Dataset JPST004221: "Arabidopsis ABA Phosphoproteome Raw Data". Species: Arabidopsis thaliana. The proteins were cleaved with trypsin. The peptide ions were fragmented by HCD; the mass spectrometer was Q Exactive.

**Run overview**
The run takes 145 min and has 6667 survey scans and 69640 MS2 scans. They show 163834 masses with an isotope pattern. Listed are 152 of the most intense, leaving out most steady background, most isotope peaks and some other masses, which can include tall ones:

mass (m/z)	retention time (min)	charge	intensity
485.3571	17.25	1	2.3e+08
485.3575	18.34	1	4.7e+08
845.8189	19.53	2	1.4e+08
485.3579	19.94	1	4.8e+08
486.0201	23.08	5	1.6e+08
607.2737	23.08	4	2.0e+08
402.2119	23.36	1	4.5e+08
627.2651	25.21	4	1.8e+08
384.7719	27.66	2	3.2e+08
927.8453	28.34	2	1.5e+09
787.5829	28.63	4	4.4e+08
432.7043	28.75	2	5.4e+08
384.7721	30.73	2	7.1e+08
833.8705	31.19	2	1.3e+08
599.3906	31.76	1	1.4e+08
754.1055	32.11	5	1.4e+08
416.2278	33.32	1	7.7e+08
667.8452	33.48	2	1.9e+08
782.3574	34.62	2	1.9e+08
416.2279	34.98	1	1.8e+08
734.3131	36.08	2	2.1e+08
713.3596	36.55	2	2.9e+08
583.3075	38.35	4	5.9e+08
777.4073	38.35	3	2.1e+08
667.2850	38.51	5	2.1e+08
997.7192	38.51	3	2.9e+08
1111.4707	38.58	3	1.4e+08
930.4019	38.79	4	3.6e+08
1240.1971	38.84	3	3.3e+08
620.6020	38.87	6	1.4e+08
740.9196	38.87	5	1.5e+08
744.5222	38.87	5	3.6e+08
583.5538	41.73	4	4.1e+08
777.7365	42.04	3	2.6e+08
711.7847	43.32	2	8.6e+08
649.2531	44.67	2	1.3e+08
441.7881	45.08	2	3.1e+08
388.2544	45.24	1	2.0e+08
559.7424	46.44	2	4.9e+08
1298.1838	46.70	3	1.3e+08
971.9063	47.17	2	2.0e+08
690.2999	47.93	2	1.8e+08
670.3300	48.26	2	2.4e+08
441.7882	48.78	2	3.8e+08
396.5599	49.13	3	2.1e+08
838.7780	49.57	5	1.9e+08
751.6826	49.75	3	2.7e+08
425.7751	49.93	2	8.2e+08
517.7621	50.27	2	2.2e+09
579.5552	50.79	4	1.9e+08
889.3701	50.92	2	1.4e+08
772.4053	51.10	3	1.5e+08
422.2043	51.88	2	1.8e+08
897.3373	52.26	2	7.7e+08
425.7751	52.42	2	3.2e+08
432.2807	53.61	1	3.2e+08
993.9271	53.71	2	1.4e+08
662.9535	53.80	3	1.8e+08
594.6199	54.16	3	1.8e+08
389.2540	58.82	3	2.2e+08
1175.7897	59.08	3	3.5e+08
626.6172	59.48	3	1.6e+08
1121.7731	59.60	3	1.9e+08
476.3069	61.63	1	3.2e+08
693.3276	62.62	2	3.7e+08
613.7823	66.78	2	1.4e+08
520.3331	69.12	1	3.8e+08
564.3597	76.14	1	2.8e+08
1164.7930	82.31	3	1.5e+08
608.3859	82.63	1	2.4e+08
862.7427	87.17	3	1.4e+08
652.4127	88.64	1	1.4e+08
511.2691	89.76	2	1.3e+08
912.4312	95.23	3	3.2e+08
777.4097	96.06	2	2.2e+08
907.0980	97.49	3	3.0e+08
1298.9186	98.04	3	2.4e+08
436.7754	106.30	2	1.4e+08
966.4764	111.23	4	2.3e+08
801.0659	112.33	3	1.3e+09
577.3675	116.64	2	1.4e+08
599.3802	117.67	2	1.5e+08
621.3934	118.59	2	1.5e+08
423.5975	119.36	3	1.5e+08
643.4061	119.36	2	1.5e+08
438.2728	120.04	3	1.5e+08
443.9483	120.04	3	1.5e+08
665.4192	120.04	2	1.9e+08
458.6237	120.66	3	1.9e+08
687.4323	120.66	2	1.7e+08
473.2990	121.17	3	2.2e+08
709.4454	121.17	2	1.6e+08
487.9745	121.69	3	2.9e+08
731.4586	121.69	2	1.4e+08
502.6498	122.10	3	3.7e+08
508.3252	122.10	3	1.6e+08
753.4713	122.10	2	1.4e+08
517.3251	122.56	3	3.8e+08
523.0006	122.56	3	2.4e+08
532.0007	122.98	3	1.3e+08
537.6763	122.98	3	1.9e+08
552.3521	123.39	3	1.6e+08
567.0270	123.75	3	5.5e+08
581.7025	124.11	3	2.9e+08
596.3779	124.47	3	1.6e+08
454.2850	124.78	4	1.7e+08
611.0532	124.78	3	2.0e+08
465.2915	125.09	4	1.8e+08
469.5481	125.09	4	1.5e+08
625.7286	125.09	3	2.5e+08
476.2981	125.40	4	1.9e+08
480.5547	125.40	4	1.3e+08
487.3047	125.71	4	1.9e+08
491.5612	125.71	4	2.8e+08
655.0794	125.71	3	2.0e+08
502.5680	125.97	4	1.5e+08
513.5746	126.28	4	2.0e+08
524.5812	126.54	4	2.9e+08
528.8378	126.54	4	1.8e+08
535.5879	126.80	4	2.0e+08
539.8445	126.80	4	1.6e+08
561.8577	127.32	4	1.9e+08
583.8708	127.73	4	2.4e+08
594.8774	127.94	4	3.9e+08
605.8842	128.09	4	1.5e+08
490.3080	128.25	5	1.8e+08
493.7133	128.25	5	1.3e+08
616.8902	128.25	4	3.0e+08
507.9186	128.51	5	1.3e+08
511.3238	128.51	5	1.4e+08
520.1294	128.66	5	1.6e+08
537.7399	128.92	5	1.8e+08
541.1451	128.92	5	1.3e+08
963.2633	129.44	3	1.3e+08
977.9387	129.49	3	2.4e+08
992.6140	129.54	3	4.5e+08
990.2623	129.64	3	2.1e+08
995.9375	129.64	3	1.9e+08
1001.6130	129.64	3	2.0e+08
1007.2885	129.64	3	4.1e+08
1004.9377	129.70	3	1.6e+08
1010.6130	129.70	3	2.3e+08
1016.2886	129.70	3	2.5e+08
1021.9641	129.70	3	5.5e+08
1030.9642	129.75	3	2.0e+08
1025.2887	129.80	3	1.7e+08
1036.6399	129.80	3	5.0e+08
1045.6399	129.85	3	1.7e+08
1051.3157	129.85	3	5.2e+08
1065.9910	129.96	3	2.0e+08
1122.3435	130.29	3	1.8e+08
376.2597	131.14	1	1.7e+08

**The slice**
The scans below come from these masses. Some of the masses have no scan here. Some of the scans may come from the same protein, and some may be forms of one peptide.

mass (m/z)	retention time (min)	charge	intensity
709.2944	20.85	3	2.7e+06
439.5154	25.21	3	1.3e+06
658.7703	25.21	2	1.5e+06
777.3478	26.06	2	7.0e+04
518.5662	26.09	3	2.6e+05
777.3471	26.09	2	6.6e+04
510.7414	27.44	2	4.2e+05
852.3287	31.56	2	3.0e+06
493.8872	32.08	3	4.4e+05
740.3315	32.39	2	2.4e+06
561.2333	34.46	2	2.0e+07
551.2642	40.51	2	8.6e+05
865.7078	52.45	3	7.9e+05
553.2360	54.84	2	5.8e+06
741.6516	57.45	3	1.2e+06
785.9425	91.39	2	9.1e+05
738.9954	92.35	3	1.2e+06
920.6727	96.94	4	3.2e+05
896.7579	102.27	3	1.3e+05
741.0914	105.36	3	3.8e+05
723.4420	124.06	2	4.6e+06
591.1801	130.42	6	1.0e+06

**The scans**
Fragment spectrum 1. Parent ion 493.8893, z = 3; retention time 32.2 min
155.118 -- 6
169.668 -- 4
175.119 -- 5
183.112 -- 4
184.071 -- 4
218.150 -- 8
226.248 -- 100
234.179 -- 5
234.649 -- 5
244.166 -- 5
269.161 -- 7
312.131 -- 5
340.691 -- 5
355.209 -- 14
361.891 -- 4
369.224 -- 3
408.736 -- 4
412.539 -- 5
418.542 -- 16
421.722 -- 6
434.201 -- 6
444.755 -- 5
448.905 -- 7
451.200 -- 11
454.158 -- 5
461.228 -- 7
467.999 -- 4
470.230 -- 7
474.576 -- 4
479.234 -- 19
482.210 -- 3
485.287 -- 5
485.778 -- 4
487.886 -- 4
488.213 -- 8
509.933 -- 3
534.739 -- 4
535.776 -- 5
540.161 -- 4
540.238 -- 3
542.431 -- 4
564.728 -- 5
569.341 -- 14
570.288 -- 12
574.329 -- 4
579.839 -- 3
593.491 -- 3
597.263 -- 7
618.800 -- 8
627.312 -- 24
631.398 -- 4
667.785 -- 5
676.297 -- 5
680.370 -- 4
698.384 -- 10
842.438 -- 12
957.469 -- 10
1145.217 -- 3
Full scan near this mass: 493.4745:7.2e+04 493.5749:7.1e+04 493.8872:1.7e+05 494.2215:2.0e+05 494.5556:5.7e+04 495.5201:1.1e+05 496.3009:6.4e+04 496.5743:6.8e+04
Fragment assignments:
218.150,y2+
355.209,y3+
234.649,y4++
569.341,y5+
698.384,y6+
842.438,y8+
421.722,y8++
957.469,y9+
479.234,y9++
535.776,y10++
676.297,y12++
451.200,y12+++
680.370,y6-H2O+
340.691,y6-H2O++
470.230,y9-H2O++
570.288,y11-H3PO4++
627.312,y12-H3PO4++
667.785,y12-NH3++
312.131,b4-H3PO4+
540.238,b6-H3PO4+
597.263,b7-H3PO4+
461.228,p-H3PO4+++
487.886,p-H2O+++
488.213,p-NH3+++
Putative IDs:
* GANS(ph)LDGSETLHAK | 99%
From: Arginyl-tRNA--protein transferase 1 (ATE1, Q9ZT48)

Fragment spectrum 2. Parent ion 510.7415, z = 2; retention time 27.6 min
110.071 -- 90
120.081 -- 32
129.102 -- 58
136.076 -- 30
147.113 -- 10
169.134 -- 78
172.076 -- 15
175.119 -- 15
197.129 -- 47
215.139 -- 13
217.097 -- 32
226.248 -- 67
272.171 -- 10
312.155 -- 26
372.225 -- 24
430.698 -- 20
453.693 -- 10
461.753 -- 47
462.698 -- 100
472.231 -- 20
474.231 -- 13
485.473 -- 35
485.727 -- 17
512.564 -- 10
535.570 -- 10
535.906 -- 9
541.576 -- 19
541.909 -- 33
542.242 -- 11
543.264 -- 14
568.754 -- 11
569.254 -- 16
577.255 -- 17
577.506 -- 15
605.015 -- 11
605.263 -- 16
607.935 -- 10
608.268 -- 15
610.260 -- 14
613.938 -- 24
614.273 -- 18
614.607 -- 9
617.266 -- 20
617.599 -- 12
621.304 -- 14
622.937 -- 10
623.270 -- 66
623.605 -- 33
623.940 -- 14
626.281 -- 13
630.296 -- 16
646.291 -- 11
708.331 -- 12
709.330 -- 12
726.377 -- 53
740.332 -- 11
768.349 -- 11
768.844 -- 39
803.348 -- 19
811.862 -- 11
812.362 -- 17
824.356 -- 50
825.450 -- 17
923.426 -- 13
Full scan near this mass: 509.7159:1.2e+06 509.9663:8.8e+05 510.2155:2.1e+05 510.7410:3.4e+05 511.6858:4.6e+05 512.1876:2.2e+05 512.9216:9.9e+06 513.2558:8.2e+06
Fragment assignments:
147.113,y1+
372.225,y4+
610.260,y6+
709.330,y7+
824.356,y8+
923.426,y9+
197.129,b2+
312.155,b3+
129.102,y1-H2O+
726.377,y8-H3PO4+
825.450,y9-H3PO4+
169.134,a2+
461.753,p-H3PO4++
Putative IDs:
* PVDVAS(ph)PAGK | 99%
From: Cinnamoyl-CoA reductase 1 (CCR1, Q9S9N9)

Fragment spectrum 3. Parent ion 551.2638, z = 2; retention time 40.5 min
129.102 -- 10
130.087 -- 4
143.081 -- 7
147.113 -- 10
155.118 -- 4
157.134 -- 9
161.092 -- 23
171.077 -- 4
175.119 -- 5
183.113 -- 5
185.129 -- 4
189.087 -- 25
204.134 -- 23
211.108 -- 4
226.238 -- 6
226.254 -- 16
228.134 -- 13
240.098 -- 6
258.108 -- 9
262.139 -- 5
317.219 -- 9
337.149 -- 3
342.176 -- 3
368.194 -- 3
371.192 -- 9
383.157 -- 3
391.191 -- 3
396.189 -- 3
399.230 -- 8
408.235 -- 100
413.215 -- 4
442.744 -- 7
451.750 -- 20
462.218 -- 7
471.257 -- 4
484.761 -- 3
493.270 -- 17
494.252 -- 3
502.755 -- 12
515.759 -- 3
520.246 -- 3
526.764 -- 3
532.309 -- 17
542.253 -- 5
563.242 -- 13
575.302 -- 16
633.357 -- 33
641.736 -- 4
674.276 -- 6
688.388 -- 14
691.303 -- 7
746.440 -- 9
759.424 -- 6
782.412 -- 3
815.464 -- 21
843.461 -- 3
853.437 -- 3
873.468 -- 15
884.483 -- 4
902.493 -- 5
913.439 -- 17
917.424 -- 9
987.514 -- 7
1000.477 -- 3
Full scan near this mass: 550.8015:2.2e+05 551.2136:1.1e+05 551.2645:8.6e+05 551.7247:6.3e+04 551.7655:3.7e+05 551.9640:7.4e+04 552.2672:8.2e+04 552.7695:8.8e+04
Fragment assignments:
147.113,y1+
204.134,y2+
317.219,y3+
532.309,y5+
633.357,y6+
746.440,y7+
913.439,y8+
1000.477,y9+
189.087,b2+
129.102,y1-H2O+
130.087,y1-NH3+
815.464,y8-H3PO4+
408.235,y8-H3PO4++
902.493,y9-H3PO4+
451.750,y9-H3PO4++
171.077,b2-H2O+
258.108,b3-H3PO4+
371.192,b4-H3PO4+
161.092,a2+
542.253,p-H2O++
Putative IDs:
* TSS(ph)LTSQLGK | 99%
From: Polyadenylate-binding protein RBP47B' (RBP47B', Q8VXZ9)
Likely also present: LNNAILAEDK/2 at m/z 550.80, with b2+ 228.134, y2+ 262.139, b3+ 342.176, b4+ 413.215, y4+ 462.218, y5+ 575.302, y6+ 688.388, y7+ 759.424, y8+ 873.468, y9+ 987.514

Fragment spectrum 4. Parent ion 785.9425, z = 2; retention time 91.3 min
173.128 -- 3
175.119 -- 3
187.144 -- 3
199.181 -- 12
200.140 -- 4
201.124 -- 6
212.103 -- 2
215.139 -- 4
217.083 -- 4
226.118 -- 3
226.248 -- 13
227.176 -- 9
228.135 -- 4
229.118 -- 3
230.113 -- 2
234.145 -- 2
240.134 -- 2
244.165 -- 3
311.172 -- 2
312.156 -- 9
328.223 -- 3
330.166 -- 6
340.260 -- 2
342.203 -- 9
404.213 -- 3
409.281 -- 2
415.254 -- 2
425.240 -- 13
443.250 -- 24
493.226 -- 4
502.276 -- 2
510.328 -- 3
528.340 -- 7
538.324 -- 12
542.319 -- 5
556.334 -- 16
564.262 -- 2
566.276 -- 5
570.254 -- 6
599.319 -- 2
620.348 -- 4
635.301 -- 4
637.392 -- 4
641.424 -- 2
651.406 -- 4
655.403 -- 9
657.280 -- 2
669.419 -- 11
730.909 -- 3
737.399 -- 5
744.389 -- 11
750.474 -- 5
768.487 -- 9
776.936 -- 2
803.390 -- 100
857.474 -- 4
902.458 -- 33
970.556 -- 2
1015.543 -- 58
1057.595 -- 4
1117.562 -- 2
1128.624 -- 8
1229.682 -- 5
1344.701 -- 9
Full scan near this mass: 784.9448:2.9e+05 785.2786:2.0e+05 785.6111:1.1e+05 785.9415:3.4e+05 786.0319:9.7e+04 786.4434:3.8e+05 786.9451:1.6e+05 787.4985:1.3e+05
Fragment assignments:
234.145,y2+
493.226,y5+
564.262,y6+
635.301,y7+
803.390,y9+
902.458,y10+
1015.543,y11+
1128.624,y12+
1229.682,y13+
1344.701,y14+
227.176,b2+
342.203,b3+
443.250,b4+
556.334,b5+
669.419,b6+
768.487,b7+
425.240,b4-H2O+
538.324,b5-H2O+
651.406,b6-H2O+
750.474,b7-H2O+
199.181,a2+
415.254,a4+
528.340,a5+
641.424,a6+
776.936,p-H2O++
187.144,internal-TI-CO
201.124,internal-LD-CO
212.103,internal-AAS-H2O
215.139,internal-TI
217.083,internal-DT
229.118,internal-LD
230.113,internal-AAS
240.134,internal-PAA
311.172,internal-PAAA
312.156,internal-LDT-H2O
328.223,internal-TIL
330.166,internal-LDT
Putative IDs:
* LLDTILVPAAASGDSK | 99%
From: 14-3-3-like protein GF14 chi (GRF1, P42643)

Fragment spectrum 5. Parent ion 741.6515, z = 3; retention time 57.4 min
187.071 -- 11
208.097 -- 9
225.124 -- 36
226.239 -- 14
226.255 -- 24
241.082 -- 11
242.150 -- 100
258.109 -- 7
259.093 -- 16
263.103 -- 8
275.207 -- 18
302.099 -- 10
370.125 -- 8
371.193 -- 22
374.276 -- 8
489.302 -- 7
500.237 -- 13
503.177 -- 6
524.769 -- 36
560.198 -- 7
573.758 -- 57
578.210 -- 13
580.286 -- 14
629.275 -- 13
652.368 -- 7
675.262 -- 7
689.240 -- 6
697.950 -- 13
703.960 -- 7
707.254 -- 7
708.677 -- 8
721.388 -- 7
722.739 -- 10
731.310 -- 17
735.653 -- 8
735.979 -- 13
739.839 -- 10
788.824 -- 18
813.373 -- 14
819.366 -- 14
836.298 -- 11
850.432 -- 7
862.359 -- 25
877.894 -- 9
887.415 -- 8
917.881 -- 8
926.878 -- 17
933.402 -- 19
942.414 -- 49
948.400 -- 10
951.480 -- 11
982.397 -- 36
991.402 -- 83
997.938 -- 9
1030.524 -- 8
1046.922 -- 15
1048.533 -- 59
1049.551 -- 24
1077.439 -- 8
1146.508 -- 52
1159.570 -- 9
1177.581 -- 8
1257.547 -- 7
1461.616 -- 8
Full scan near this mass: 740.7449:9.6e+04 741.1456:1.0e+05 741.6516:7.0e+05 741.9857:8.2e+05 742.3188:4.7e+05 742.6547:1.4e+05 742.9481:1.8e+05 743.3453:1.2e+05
Fragment assignments:
275.207,y2+
374.276,y3+
489.302,y4+
652.368,y5+
1146.508,y9+
573.758,y9++
1461.616,y12+
731.310,y12++
788.824,y13++
862.359,y14++
926.878,y15++
991.402,y16++
703.960,y17+++
242.150,b2+
371.193,b3+
500.237,b4+
948.400,b8+
1077.439,b9+
721.388,y6-H3PO4+
850.432,y7-H3PO4+
951.480,y8-H3PO4+
1048.533,y9-H3PO4+
524.769,y9-H3PO4++
1177.581,y10-H3PO4+
629.275,y10-H2O++
739.839,y13-H3PO4++
813.373,y14-H3PO4++
877.894,y15-H3PO4++
917.881,y15-H2O++
942.414,y16-H3PO4++
982.397,y16-H2O++
1046.922,y17-NH3++
225.124,b2-NH3+
735.653,p-H2O+++
735.979,p-NH3+++
187.071,internal-GE
241.082,internal-EE-H2O
258.109,internal-QE
259.093,internal-EE
263.103,internal-FD
302.099,internal-DGE
Putative IDs:
* LQEEFDGEEPTES(ph)YDVKK | 99%
From: Protein MAIN-LIKE 2 (At2g04865, F4IFD0)

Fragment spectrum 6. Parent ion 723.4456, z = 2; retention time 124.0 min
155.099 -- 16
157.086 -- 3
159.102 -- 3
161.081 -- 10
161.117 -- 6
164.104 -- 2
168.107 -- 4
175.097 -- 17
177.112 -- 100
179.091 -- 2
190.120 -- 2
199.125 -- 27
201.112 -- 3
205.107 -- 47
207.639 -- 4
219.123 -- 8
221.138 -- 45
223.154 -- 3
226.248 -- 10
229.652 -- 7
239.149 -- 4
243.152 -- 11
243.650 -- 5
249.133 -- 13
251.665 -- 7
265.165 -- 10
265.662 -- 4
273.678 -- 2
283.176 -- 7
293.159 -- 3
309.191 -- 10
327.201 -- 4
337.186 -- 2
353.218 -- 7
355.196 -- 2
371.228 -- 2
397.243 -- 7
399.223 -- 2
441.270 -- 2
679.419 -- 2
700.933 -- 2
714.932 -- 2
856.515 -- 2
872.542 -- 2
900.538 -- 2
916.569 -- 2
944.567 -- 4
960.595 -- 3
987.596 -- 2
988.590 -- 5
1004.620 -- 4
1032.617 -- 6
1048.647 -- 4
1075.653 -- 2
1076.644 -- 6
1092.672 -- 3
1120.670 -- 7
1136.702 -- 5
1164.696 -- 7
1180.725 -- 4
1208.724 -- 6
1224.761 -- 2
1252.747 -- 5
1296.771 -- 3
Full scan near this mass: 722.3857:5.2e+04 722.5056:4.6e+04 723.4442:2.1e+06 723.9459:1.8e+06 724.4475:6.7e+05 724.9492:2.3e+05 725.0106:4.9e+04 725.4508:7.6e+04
Fragment assignments: none
Putative IDs: no confident match

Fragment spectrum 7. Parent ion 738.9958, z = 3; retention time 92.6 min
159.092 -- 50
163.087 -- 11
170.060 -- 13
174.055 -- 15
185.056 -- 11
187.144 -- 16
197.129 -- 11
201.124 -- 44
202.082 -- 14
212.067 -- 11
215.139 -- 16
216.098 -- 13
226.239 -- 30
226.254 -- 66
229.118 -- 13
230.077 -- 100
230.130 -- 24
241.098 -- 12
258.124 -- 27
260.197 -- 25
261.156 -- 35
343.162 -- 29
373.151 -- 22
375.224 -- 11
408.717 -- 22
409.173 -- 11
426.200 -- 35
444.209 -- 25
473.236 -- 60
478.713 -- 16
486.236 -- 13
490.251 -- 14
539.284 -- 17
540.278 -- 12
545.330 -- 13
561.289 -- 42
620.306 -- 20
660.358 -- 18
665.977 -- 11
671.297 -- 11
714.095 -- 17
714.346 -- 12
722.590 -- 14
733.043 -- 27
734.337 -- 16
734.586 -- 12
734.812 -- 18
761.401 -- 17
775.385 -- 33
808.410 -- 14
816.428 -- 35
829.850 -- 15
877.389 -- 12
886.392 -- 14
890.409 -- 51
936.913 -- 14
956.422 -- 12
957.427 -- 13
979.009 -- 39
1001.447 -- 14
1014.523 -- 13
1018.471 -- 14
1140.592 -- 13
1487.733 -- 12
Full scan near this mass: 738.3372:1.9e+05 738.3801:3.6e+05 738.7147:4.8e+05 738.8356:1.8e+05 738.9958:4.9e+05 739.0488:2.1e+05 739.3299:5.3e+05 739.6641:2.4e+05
Fragment assignments:
260.197,y2+
375.224,y3+
490.251,y4+
561.289,y5+
660.358,y6+
775.385,y7+
890.409,y8+
1018.471,y9+
734.812,y13++
829.850,y14++
886.392,y15++
936.913,y16++
230.077,b2+
343.162,b3+
444.209,b4+
1001.447,y9-NH3+
877.389,y15-H2O++
212.067,b2-H2O+
426.200,b4-H2O+
539.284,b5-H2O+
202.082,a2+
187.144,internal-LT-CO
197.129,internal-LT-H2O
201.124,internal-DI-CO
215.139,internal-LT
229.118,internal-DI
159.092,imm. W
Putative IDs:
* DNLTLW(kyn)TSDM(ox)QDDVADDIK | 85%
From: 14-3-3-like protein GF14 chi (GRF1, P42643)

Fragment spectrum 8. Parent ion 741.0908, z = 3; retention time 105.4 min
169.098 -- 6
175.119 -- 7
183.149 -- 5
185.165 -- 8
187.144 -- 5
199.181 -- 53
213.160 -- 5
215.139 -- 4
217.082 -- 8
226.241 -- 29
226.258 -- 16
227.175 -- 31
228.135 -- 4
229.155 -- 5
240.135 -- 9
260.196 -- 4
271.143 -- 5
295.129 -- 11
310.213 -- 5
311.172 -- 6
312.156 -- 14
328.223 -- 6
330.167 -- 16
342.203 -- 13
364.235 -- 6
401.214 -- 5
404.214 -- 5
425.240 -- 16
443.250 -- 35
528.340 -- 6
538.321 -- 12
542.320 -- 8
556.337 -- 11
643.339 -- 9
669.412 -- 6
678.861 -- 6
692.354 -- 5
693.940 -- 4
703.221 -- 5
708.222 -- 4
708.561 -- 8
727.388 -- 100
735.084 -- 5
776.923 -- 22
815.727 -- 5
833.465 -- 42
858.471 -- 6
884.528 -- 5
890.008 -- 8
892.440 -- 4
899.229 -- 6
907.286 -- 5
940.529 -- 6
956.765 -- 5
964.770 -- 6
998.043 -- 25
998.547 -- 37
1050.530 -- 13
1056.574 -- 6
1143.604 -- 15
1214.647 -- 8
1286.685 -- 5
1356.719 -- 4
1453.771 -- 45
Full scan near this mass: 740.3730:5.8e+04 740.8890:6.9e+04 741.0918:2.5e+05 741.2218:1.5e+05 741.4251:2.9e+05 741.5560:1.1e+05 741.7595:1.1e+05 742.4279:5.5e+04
Relative to scan 4, the neutral mass is about 650.38 Da heavier. Shared peaks include scan 4's b2+, b3+, b4+, b5+ and b6+. Shifted by that mass: scan 4's y2+ to 884.528 (y7+ here), y5+ to 1143.604 (y10+ here), y6+ to 1214.647 (y11+ here), y9+ to 1453.771 (y14+ here).
Fragment assignments:
260.196,y2+
884.528,y7+
1056.574,y9+
1143.604,y10+
1214.647,y11+
643.339,y12++
1356.719,y13+
678.861,y13++
1453.771,y14+
727.388,y14++
833.465,y16++
890.008,y17++
940.529,y18++
998.043,y19++
227.175,b2+
342.203,b3+
443.250,b4+
556.337,b5+
669.412,b6+
425.240,b4-H2O+
538.321,b5-H2O+
199.181,a2+
528.340,a5+
735.084,p-H2O+++
169.098,internal-PA
185.165,internal-LV-CO
187.144,internal-TI-CO
213.160,internal-LV
215.139,internal-TI
217.082,internal-DT
240.135,internal-PAA
310.213,internal-LVP
311.172,internal-PAAA
312.156,internal-LDT-H2O
328.223,internal-TIL
330.167,internal-LDT
998.547,y19++ isotope
Putative IDs:
* LLDTILVPAAASGDSKVFYLK | 99%
From: 14-3-3-like protein GF14 chi (GRF1, P42643)

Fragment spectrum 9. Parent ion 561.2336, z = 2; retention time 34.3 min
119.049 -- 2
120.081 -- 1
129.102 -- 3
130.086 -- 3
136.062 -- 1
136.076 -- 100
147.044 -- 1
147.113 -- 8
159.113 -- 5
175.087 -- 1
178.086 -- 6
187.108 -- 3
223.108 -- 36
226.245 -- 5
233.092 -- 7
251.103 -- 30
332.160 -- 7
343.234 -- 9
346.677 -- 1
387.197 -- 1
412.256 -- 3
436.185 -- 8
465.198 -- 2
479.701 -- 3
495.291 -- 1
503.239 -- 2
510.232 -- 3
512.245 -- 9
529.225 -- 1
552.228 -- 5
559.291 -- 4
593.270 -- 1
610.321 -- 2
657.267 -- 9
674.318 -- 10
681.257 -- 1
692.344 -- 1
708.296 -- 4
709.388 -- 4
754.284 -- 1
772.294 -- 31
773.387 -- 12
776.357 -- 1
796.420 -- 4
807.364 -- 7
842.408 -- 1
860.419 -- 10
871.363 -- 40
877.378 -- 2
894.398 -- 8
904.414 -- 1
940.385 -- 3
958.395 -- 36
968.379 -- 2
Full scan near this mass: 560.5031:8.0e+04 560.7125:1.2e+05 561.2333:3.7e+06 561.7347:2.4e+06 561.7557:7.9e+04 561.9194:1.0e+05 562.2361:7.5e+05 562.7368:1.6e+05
Fragment assignments:
147.113,y1+
343.234,y3+
510.232,y4+
657.267,y5+
772.294,y6+
871.363,y7+
436.185,y7++
958.395,y8+
479.701,y8++
251.103,b2+
465.198,b4+
129.102,y1-H2O+
130.086,y1-NH3+
412.256,y4-H3PO4+
559.291,y5-H3PO4+
593.270,y5-CH4SO+
674.318,y6-H3PO4+
708.296,y6-CH4SO+
754.284,y6-H2O+
773.387,y7-H3PO4+
807.364,y7-CH4SO+
387.197,y7-H3PO4++
860.419,y8-H3PO4+
894.398,y8-CH4SO+
940.385,y8-H2O+
233.092,b2-H2O+
332.160,b3-H2O+
681.257,b6-H3PO4+
877.378,b8-H3PO4+
223.108,a2+
512.245,p-H3PO4++
552.228,p-H2O++
159.113,internal-SV-CO
187.108,internal-SV
136.076,imm. Y
Putative IDs:
* YSVDM(ox)S(ph)PVK | 99%
From: Probable pre-mRNA-splicing factor ATP-dependent RNA helicase DEAH5 (At3g26560, Q38953)

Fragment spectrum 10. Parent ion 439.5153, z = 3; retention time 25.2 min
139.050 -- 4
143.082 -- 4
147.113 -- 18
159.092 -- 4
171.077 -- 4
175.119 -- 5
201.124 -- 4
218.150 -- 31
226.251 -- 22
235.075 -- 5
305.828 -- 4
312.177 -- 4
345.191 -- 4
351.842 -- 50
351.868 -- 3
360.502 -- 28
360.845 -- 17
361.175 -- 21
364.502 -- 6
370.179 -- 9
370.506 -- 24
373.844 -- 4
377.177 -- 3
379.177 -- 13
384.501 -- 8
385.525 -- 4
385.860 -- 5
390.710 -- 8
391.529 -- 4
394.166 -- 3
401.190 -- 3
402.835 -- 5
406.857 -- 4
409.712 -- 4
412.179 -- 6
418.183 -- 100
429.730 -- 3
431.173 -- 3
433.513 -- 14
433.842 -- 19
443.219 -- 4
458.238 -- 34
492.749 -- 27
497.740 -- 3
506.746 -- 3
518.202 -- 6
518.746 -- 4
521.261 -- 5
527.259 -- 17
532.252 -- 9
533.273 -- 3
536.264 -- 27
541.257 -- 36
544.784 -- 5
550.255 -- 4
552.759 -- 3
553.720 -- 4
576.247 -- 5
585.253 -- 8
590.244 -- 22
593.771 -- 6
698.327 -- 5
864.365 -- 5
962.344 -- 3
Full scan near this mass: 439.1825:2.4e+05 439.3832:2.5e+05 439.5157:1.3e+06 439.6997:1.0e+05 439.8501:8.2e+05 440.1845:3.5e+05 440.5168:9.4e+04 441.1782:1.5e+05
Fragment assignments:
147.113,y1+
218.150,y2+
533.273,y4+
345.191,y5++
409.712,y6++
458.238,y7++
305.828,y7+++
585.253,y9++
235.075,b2+
201.124,y2-NH3+
492.749,y8-H3PO4++
536.264,y9-H3PO4++
576.247,y9-H2O++
171.077,b2-CH4SO+
406.857,p-H3PO4+++
418.183,p-CH4SO+++
433.513,p-H2O+++
433.842,p-NH3+++
698.327,internal-PERWE
159.092,imm. W
Putative IDs:
* M(ox)SS(ph)PERWEAK | 99%
From: Probable pre-mRNA-splicing factor ATP-dependent RNA helicase DEAH5 (At3g26560, Q38953)

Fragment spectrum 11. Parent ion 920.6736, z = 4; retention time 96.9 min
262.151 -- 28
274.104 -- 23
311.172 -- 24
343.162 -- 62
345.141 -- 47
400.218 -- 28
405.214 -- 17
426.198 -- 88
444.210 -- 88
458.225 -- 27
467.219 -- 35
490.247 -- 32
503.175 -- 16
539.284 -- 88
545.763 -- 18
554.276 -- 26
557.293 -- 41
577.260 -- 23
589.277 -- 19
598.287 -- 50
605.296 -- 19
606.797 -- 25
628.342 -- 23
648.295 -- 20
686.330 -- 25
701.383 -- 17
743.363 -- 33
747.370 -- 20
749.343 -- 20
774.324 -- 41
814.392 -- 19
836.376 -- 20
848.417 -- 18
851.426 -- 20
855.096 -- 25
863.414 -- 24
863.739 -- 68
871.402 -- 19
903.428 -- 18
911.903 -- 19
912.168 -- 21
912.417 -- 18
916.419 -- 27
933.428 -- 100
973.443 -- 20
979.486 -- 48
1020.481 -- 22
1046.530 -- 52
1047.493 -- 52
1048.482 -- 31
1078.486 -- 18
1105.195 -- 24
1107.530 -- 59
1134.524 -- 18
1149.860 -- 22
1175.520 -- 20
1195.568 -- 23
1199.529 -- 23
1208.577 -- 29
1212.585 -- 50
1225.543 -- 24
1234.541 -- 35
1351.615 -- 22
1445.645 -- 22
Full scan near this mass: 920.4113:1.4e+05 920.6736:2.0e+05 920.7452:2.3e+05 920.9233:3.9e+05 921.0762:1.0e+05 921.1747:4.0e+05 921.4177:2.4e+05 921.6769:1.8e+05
Fragment assignments:
774.324,y7+
1212.585,y12+
606.797,y12++
343.162,b3+
444.210,b4+
557.293,b5+
747.370,b6+
848.417,b7+
1234.541,b22++
345.141,y3-NH3+
1195.568,y12-NH3+
598.287,y12-NH3++
426.198,b4-H2O+
539.284,b5-H2O+
1225.543,b22-H2O++
916.419,p-NH3++++
311.172,internal-AAPA
400.218,internal-KEAA
405.214,internal-TLW(kyn)
Putative IDs:
* DNLTLW(kyn)TSDM(ox)QDDVADDIKEAAPAAAKPADEQQS | 40%
From: 14-3-3-like protein GF14 chi (GRF1, P42643), if the peptide is right

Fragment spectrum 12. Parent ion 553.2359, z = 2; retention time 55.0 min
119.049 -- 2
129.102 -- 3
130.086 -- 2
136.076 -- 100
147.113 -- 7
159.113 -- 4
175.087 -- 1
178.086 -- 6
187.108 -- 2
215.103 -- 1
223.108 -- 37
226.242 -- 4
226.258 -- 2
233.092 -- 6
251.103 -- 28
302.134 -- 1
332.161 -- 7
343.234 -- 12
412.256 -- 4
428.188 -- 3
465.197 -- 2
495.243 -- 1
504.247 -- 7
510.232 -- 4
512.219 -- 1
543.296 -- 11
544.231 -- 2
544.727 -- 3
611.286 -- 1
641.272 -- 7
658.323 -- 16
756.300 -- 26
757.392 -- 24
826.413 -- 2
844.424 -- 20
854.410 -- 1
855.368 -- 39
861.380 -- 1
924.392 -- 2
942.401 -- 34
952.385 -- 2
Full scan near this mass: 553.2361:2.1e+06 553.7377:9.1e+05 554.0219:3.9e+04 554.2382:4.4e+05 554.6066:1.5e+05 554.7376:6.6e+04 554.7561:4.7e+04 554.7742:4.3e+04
Against scan 9, the neutral mass is about 16.00 Da lighter. Recurring here: that scan's b2+, b4+, y1+, y3+ and y4+. Shifted by that mass, divided by the ion's charge: scan 9's y5+ to 641.272, y6+ to 756.300, y7+ to 855.368, y7++ to 428.188, y8+ to 942.401.
Fragment assignments:
147.113,y1+
343.234,y3+
510.232,y4+
641.272,y5+
756.300,y6+
855.368,y7+
428.188,y7++
942.401,y8+
251.103,b2+
465.197,b4+
129.102,y1-H2O+
130.086,y1-NH3+
412.256,y4-H3PO4+
543.296,y5-H3PO4+
658.323,y6-H3PO4+
757.392,y7-H3PO4+
844.424,y8-H3PO4+
924.392,y8-H2O+
233.092,b2-H2O+
332.161,b3-H2O+
861.380,b8-H3PO4+
223.108,a2+
504.247,p-H3PO4++
544.231,p-H2O++
544.727,p-NH3++
159.113,internal-SV-CO
187.108,internal-SV
215.103,internal-VD
302.134,internal-SVD
136.076,imm. Y
Putative IDs:
* YSVDMS(ph)PVK | 99%
From: Probable pre-mRNA-splicing factor ATP-dependent RNA helicase DEAH5 (At3g26560, Q38953)

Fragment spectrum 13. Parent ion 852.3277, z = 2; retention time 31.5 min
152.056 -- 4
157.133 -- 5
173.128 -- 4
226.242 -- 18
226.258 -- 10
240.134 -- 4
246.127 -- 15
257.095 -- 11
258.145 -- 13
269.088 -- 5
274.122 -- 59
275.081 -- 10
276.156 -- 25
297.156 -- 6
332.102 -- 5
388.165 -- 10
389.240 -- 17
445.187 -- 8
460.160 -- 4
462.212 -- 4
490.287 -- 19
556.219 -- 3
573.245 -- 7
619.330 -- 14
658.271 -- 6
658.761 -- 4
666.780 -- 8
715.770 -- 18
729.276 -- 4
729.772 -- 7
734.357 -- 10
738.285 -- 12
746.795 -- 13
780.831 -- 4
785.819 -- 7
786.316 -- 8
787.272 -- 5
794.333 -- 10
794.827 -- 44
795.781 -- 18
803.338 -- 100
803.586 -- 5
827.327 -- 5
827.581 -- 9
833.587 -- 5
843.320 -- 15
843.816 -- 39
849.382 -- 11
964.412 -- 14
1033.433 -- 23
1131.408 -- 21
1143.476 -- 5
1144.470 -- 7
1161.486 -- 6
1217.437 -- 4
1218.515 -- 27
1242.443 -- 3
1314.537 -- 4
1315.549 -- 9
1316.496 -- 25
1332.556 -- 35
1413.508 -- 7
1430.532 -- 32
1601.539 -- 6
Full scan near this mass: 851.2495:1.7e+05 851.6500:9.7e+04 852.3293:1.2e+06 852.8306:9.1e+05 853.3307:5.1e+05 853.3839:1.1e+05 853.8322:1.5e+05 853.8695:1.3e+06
Fragment assignments:
276.156,y2+
389.240,y3+
490.287,y4+
619.330,y5+
734.357,y6+
849.382,y7+
964.412,y8+
1131.408,y9+
1316.496,y11+
1430.532,y12+
715.770,y12++
795.781,y13++
274.122,b2+
388.165,b3+
445.187,b4+
573.245,b5+
258.145,y2-H2O+
1033.433,y9-H3PO4+
1161.486,y10-H3PO4+
1242.443,y10-NH3+
1218.515,y11-H3PO4+
1332.556,y12-H3PO4+
1413.508,y12-NH3+
666.780,y12-H3PO4++
746.795,y13-H3PO4++
787.272,y13-NH3++
556.219,b5-NH3+
1217.437,b11-H3PO4+
246.127,a2+
803.338,p-H3PO4++
843.320,p-H2O++
843.816,p-NH3++
275.081,internal-C(cam)N
332.102,internal-C(cam)NG
460.160,internal-C(cam)NGQ
Putative IDs:
* LC(cam)NGQS(ph)DDDETLEK | 99%
From: ABC transporter D family member 1 (ABCD1, Q94FB9)

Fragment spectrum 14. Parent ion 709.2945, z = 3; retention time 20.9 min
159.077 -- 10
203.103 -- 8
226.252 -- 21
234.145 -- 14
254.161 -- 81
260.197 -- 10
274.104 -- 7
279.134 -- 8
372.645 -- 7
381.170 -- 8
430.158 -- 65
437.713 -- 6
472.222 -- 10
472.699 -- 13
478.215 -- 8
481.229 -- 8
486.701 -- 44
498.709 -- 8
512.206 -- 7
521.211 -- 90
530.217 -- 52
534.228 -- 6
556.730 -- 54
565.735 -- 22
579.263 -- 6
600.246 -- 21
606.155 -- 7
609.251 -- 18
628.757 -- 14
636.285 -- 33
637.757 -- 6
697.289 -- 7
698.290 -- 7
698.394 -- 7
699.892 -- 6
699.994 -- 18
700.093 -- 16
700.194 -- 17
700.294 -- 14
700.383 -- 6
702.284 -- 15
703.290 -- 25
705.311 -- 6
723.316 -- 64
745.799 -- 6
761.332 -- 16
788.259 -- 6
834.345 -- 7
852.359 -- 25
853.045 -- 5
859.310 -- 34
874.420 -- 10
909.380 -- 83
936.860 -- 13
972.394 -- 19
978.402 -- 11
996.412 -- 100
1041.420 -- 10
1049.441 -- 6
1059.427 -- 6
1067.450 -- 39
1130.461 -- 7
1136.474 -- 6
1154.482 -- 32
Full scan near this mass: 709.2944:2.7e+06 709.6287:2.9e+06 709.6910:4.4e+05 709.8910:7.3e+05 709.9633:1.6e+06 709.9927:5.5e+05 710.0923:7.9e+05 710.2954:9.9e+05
Fragment assignments:
234.145,y2+
478.215,y4+
579.263,y5+
636.285,y6+
723.316,y7+
852.359,y8+
909.380,y9+
996.412,y10+
498.709,y10++
1067.450,y11+
534.228,y11++
1154.482,y12+
936.860,y18++
254.161,b2+
372.645,b6++
859.310,b7+
430.158,b7++
972.394,b8+
486.701,b8++
1059.427,b9+
530.217,b9++
1130.461,b10+
565.735,b10++
609.251,b11++
637.757,b12++
702.284,b13++
745.799,b14++
705.311,y7-H2O+
834.345,y8-H2O+
978.402,y10-H2O+
1049.441,y11-H2O+
1136.474,y12-H2O+
761.332,b7-H3PO4+
381.170,b7-H3PO4++
874.420,b8-H3PO4+
437.713,b8-H3PO4++
1041.420,b9-H2O+
481.229,b9-H3PO4++
521.211,b9-H2O++
556.730,b10-H2O++
600.246,b11-H2O++
628.757,b12-H2O++
703.290,p-H2O+++
159.077,internal-SA
274.104,internal-SGE
Putative IDs:
* RPHS(ph)DADLSASGESGTDESK | 99%
From: hypothetical protein (AT9943_LOCUS11197, A0A7G2EN65)

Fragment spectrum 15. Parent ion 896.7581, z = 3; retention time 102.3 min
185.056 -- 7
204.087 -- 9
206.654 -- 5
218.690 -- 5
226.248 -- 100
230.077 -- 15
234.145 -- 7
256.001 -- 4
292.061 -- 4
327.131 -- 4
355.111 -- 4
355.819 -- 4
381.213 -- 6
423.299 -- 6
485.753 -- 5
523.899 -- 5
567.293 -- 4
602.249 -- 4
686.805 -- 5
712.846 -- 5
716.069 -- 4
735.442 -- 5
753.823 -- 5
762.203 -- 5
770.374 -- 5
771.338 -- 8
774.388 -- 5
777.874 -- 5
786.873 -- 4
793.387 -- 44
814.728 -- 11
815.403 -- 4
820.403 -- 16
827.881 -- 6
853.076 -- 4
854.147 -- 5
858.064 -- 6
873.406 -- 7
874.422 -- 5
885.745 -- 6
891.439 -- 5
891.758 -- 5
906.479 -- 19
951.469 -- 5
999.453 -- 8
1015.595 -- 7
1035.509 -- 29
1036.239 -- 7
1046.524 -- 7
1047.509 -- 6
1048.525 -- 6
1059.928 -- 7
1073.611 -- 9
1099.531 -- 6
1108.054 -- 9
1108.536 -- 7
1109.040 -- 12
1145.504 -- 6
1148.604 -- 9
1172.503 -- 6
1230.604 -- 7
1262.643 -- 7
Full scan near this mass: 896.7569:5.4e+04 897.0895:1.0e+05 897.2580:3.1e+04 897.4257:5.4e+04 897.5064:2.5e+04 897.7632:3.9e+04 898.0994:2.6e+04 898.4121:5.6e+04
Fragment assignments:
234.145,y2+
381.213,y3+
567.293,y4+
793.387,y6+
906.479,y7+
1035.509,y8+
1148.604,y9+
1262.643,y10+
820.403,y21+++
230.077,b2+
327.131,b3+
999.453,b9+
1099.531,y19-NH3++
771.338,b7-NH3+
Putative IDs:
* DNPFGEKPNPNSENIELPEWFSK | 99%
From: hypothetical protein (AT9943_LOCUS10199, A0A7G2EIM8)

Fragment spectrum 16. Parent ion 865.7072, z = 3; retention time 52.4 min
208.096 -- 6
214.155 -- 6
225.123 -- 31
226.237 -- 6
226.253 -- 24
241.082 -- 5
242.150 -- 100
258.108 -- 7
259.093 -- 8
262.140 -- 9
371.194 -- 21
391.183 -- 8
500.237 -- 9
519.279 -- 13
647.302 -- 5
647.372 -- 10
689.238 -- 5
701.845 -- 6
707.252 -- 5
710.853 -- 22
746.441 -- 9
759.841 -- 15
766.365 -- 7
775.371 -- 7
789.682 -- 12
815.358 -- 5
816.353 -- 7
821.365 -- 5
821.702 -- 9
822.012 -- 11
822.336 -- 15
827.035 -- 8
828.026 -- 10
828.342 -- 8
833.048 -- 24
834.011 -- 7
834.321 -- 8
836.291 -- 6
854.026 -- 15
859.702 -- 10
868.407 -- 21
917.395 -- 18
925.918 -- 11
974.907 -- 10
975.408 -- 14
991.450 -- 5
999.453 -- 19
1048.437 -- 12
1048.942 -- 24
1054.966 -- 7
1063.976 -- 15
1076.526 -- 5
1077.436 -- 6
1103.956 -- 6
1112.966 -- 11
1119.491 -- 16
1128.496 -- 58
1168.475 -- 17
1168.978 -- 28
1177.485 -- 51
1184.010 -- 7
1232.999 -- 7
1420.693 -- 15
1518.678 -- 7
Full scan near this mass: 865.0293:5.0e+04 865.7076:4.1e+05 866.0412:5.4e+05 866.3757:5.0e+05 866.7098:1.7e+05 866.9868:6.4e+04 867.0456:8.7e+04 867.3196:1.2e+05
Compared with scan 5, this peptide measures about 372.17 Da heavier. Shared peaks include that scan's b2+, b3+, b4+ and b9+. Moved by the same mass, divided by the ion's charge: scan 5's y2+ to 647.372 (y5+ here), y3+ to 746.441 (y6+ here), y9+ to 1518.678 (y12+ here), y9++ to 759.841 (y12++ here), y12++ to 917.395 (y15++ here).
Fragment assignments:
262.140,y2+
391.183,y3+
519.279,y4+
647.372,y5+
746.441,y6+
1518.678,y12+
759.841,y12++
917.395,y15++
974.907,y16++
1048.437,y17++
1112.966,y18++
1177.485,y19++
242.150,b2+
371.194,b3+
500.237,b4+
647.302,b5+
1077.436,b9+
1420.693,y12-H3PO4+
710.853,y12-H3PO4++
775.371,y13-H3PO4++
815.358,y13-H2O++
868.407,y15-H3PO4++
925.918,y16-H3PO4++
999.453,y17-H3PO4++
1063.976,y18-H3PO4++
1103.956,y18-H2O++
1128.496,y19-H3PO4++
1168.475,y19-H2O++
1168.978,y19-NH3++
1232.999,y20-NH3++
225.123,b2-NH3+
214.155,a2+
833.048,p-H3PO4+++
859.702,p-H2O+++
241.082,internal-EE-H2O
258.108,internal-QE
259.093,internal-EE
975.408,y16++ isotope
1048.942,y17++ isotope
Putative IDs:
* LQEEFDGEEPTES(ph)YDVKKEDK | 75%
* LQEEFDGEEPT(ph)ESYDVKKEDK | 25%
Too few site-determining ions to place the modification firmly.
From: Protein MAIN-LIKE 2 (At2g04865, F4IFD0)

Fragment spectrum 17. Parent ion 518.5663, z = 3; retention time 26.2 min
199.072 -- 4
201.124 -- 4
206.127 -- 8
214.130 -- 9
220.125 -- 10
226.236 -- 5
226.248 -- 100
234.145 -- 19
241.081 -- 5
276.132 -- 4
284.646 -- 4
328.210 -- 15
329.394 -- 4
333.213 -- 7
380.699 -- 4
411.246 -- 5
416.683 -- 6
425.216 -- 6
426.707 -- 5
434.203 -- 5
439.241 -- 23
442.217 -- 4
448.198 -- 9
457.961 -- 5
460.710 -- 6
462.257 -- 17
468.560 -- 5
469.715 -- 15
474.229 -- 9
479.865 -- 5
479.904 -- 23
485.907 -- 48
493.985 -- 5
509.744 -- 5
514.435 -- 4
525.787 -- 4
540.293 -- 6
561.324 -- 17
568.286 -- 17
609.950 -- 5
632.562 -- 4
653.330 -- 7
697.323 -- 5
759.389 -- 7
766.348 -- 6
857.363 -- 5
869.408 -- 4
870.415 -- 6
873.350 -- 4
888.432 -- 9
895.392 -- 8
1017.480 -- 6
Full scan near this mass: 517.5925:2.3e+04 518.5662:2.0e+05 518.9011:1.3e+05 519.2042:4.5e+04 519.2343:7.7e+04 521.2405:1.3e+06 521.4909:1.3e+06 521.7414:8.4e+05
Fragment assignments:
234.145,y2+
333.213,y3+
462.257,y4+
561.324,y5+
857.363,y7+
214.130,b2+
439.241,b4+
220.125,b4++
568.286,b5+
284.646,b5++
697.323,b6+
759.389,y7-H3PO4+
888.432,y8-H3PO4+
1017.480,y9-H3PO4+
276.132,b5-NH3++
766.348,b7-H3PO4+
895.392,b8-H3PO4+
448.198,b8-H3PO4++
411.246,a4+
540.293,a5+
485.907,p-H3PO4+++
Putative IDs:
* RGPQEES(ph)EVEVSK | 99%
From: RAN GTPase-activating protein 1 (RANGAP1, Q9LE82)

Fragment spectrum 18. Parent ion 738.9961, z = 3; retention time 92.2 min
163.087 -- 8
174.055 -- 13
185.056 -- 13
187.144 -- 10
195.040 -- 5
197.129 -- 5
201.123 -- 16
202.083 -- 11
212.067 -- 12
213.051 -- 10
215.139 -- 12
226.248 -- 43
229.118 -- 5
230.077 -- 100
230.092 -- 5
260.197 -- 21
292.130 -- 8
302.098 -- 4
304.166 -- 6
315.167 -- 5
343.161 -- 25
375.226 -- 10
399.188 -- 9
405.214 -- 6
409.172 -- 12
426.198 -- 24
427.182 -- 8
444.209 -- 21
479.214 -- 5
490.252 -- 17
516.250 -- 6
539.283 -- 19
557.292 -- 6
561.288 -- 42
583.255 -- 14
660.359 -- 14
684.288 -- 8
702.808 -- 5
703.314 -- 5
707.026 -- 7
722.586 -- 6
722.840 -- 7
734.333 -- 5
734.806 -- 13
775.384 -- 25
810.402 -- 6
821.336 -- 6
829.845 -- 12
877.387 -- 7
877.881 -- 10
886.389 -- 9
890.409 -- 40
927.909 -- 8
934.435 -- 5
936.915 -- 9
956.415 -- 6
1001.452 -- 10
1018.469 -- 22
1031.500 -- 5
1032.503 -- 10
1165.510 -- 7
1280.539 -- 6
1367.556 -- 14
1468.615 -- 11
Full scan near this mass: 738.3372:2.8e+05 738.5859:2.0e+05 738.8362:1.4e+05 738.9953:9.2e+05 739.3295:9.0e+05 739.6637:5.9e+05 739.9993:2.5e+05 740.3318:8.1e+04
The same precursor as scan 7 and at about the same time. The peaks in common include scan 7's y6+, y7+, y8+, y9+, y13++, y14++, y15++ and y16++.
Fragment assignments:
260.197,y2+
375.226,y3+
490.252,y4+
561.288,y5+
660.359,y6+
775.384,y7+
890.409,y8+
1018.469,y9+
1165.510,y10+
583.255,y10++
1280.539,y11+
1367.556,y12+
684.288,y12++
1468.615,y13+
734.806,y13++
829.845,y14++
886.389,y15++
936.915,y16++
230.077,b2+
343.161,b3+
444.209,b4+
557.292,b5+
1001.452,y9-NH3+
702.808,y13-CH4SO++
821.336,y14-NH3++
877.387,y15-H2O++
877.881,y15-NH3++
927.909,y16-H2O++
212.067,b2-H2O+
213.051,b2-NH3+
426.198,b4-H2O+
427.182,b4-NH3+
539.283,b5-H2O+
202.083,a2+
315.167,a3+
187.144,internal-LT-CO
197.129,internal-LT-H2O
201.123,internal-DI-CO
215.139,internal-LT
229.118,internal-DI
292.130,internal-W(kyn)T
302.098,internal-ADD
304.166,internal-LW(kyn)
405.214,internal-TLW(kyn)
703.314,y13-CH4SO++ isotope
Putative IDs:
* DNLTLW(kyn)TSDM(ox)QDDVADDIK | 90%
From: 14-3-3-like protein GF14 chi (GRF1, P42643)

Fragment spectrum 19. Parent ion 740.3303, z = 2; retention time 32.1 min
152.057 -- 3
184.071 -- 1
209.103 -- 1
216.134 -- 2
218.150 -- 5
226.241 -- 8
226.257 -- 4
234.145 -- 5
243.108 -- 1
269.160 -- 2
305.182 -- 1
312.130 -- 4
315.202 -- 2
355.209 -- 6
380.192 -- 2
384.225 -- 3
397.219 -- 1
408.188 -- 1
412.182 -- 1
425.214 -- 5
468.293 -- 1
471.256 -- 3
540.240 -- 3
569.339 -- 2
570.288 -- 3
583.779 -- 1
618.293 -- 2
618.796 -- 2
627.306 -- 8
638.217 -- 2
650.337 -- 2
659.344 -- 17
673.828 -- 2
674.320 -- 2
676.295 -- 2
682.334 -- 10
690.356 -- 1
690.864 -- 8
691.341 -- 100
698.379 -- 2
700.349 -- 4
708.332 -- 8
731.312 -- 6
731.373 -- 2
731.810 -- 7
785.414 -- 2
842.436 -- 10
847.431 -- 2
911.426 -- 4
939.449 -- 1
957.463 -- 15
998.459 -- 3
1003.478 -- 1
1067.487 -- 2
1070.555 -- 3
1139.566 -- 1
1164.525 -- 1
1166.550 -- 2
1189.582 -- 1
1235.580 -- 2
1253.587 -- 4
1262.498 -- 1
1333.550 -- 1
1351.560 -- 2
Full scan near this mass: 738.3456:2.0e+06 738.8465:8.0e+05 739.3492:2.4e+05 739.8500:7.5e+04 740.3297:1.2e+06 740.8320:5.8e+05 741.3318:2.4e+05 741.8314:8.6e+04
Same neutral mass as scan 1, at another charge and at about the same time. Recurring here: scan 1's y2+, y3+, y5+, y6+, y8+, y9+ and y12++.
Fragment assignments:
218.150,y2+
355.209,y3+
468.293,y4+
569.339,y5+
698.379,y6+
785.414,y7+
842.436,y8+
957.463,y9+
1070.555,y10+
676.295,y12++
243.108,b3+
638.217,b6+
1262.498,b12+
1333.550,b13+
939.449,y9-H2O+
1139.566,y11-H3PO4+
570.288,y11-H3PO4++
627.306,y12-H3PO4++
312.130,b4-H3PO4+
425.214,b5-H3PO4+
540.240,b6-H3PO4+
1164.525,b12-H3PO4+
691.341,p-H3PO4++
731.810,p-NH3++
209.103,internal-HA
Putative IDs:
* GANS(ph)LDGSETLHAK | 99%
From: Arginyl-tRNA--protein transferase 1 (ATE1, Q9ZT48)

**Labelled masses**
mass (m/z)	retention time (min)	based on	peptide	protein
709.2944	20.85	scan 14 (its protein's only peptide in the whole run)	RPHS(ph)DADLSASGESGTDESK	hypothetical protein (A0A7G2EN65) (rests on one peptide)
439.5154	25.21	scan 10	M(ox)SS(ph)PERWEAK	At3g26560
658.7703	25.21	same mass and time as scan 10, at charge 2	M(ox)SS(ph)PERWEAK	At3g26560
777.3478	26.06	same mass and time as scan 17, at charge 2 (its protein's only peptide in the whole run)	RGPQEES(ph)EVEVSK	RANGAP1 (rests on one peptide)
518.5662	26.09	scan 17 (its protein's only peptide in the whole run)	RGPQEES(ph)EVEVSK	RANGAP1 (rests on one peptide)
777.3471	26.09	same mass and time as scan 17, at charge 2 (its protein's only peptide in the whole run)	RGPQEES(ph)EVEVSK	RANGAP1 (rests on one peptide)
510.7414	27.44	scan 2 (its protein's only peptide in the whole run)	PVDVAS(ph)PAGK	CCR1 (rests on one peptide)
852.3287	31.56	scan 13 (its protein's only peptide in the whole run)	LC(cam)NGQS(ph)DDDETLEK	ABCD1 (rests on one peptide)
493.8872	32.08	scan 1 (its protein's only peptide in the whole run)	GANS(ph)LDGSETLHAK	ATE1 (rests on one peptide)
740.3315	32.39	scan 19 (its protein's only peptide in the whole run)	GANS(ph)LDGSETLHAK	ATE1 (rests on one peptide)
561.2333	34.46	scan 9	YSVDM(ox)S(ph)PVK	At3g26560
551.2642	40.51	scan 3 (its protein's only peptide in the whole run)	TSS(ph)LTSQLGK	RBP47B' (rests on one peptide)
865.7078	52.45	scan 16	LQEEFDGEEPTES(ph)YDVKKEDK (site uncertain)	At2g04865
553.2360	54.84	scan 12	YSVDMS(ph)PVK	At3g26560
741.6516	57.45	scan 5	LQEEFDGEEPTES(ph)YDVKK	At2g04865
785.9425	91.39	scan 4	LLDTILVPAAASGDSK	GRF1
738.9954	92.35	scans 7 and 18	DNLTLW(kyn)TSDM(ox)QDDVADDIK	GRF1
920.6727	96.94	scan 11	DNLTLW(kyn)TSDM(ox)QDDVADDIKEAAPAAAKPADEQQS (only a guess)	GRF1, if the peptide is right
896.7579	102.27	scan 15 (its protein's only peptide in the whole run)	DNPFGEKPNPNSENIELPEWFSK	hypothetical protein (A0A7G2EIM8) (rests on one peptide)
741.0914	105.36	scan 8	LLDTILVPAAASGDSKVFYLK	GRF1
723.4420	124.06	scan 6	unknown	-
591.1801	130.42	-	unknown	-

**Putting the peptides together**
- Scans 4, 7, 8 and 18: 3 peptides of 14-3-3-like protein GF14 chi (GRF1, P42643). These scans cover residues 111-131 and 234-252 of its 267 residues. Scan 11 may belong here too.
- Scans 5 and 16: 2 peptides of Protein MAIN-LIKE 2 (At2g04865, F4IFD0). These scans cover residues 595-615 of its 667 residues.
- Scans 9, 10 and 12: 2 peptides of Probable pre-mRNA-splicing factor ATP-dependent RNA helicase DEAH5 (At3g26560, Q38953). These scans cover residues 345-354 and 406-414 of its 1168 residues.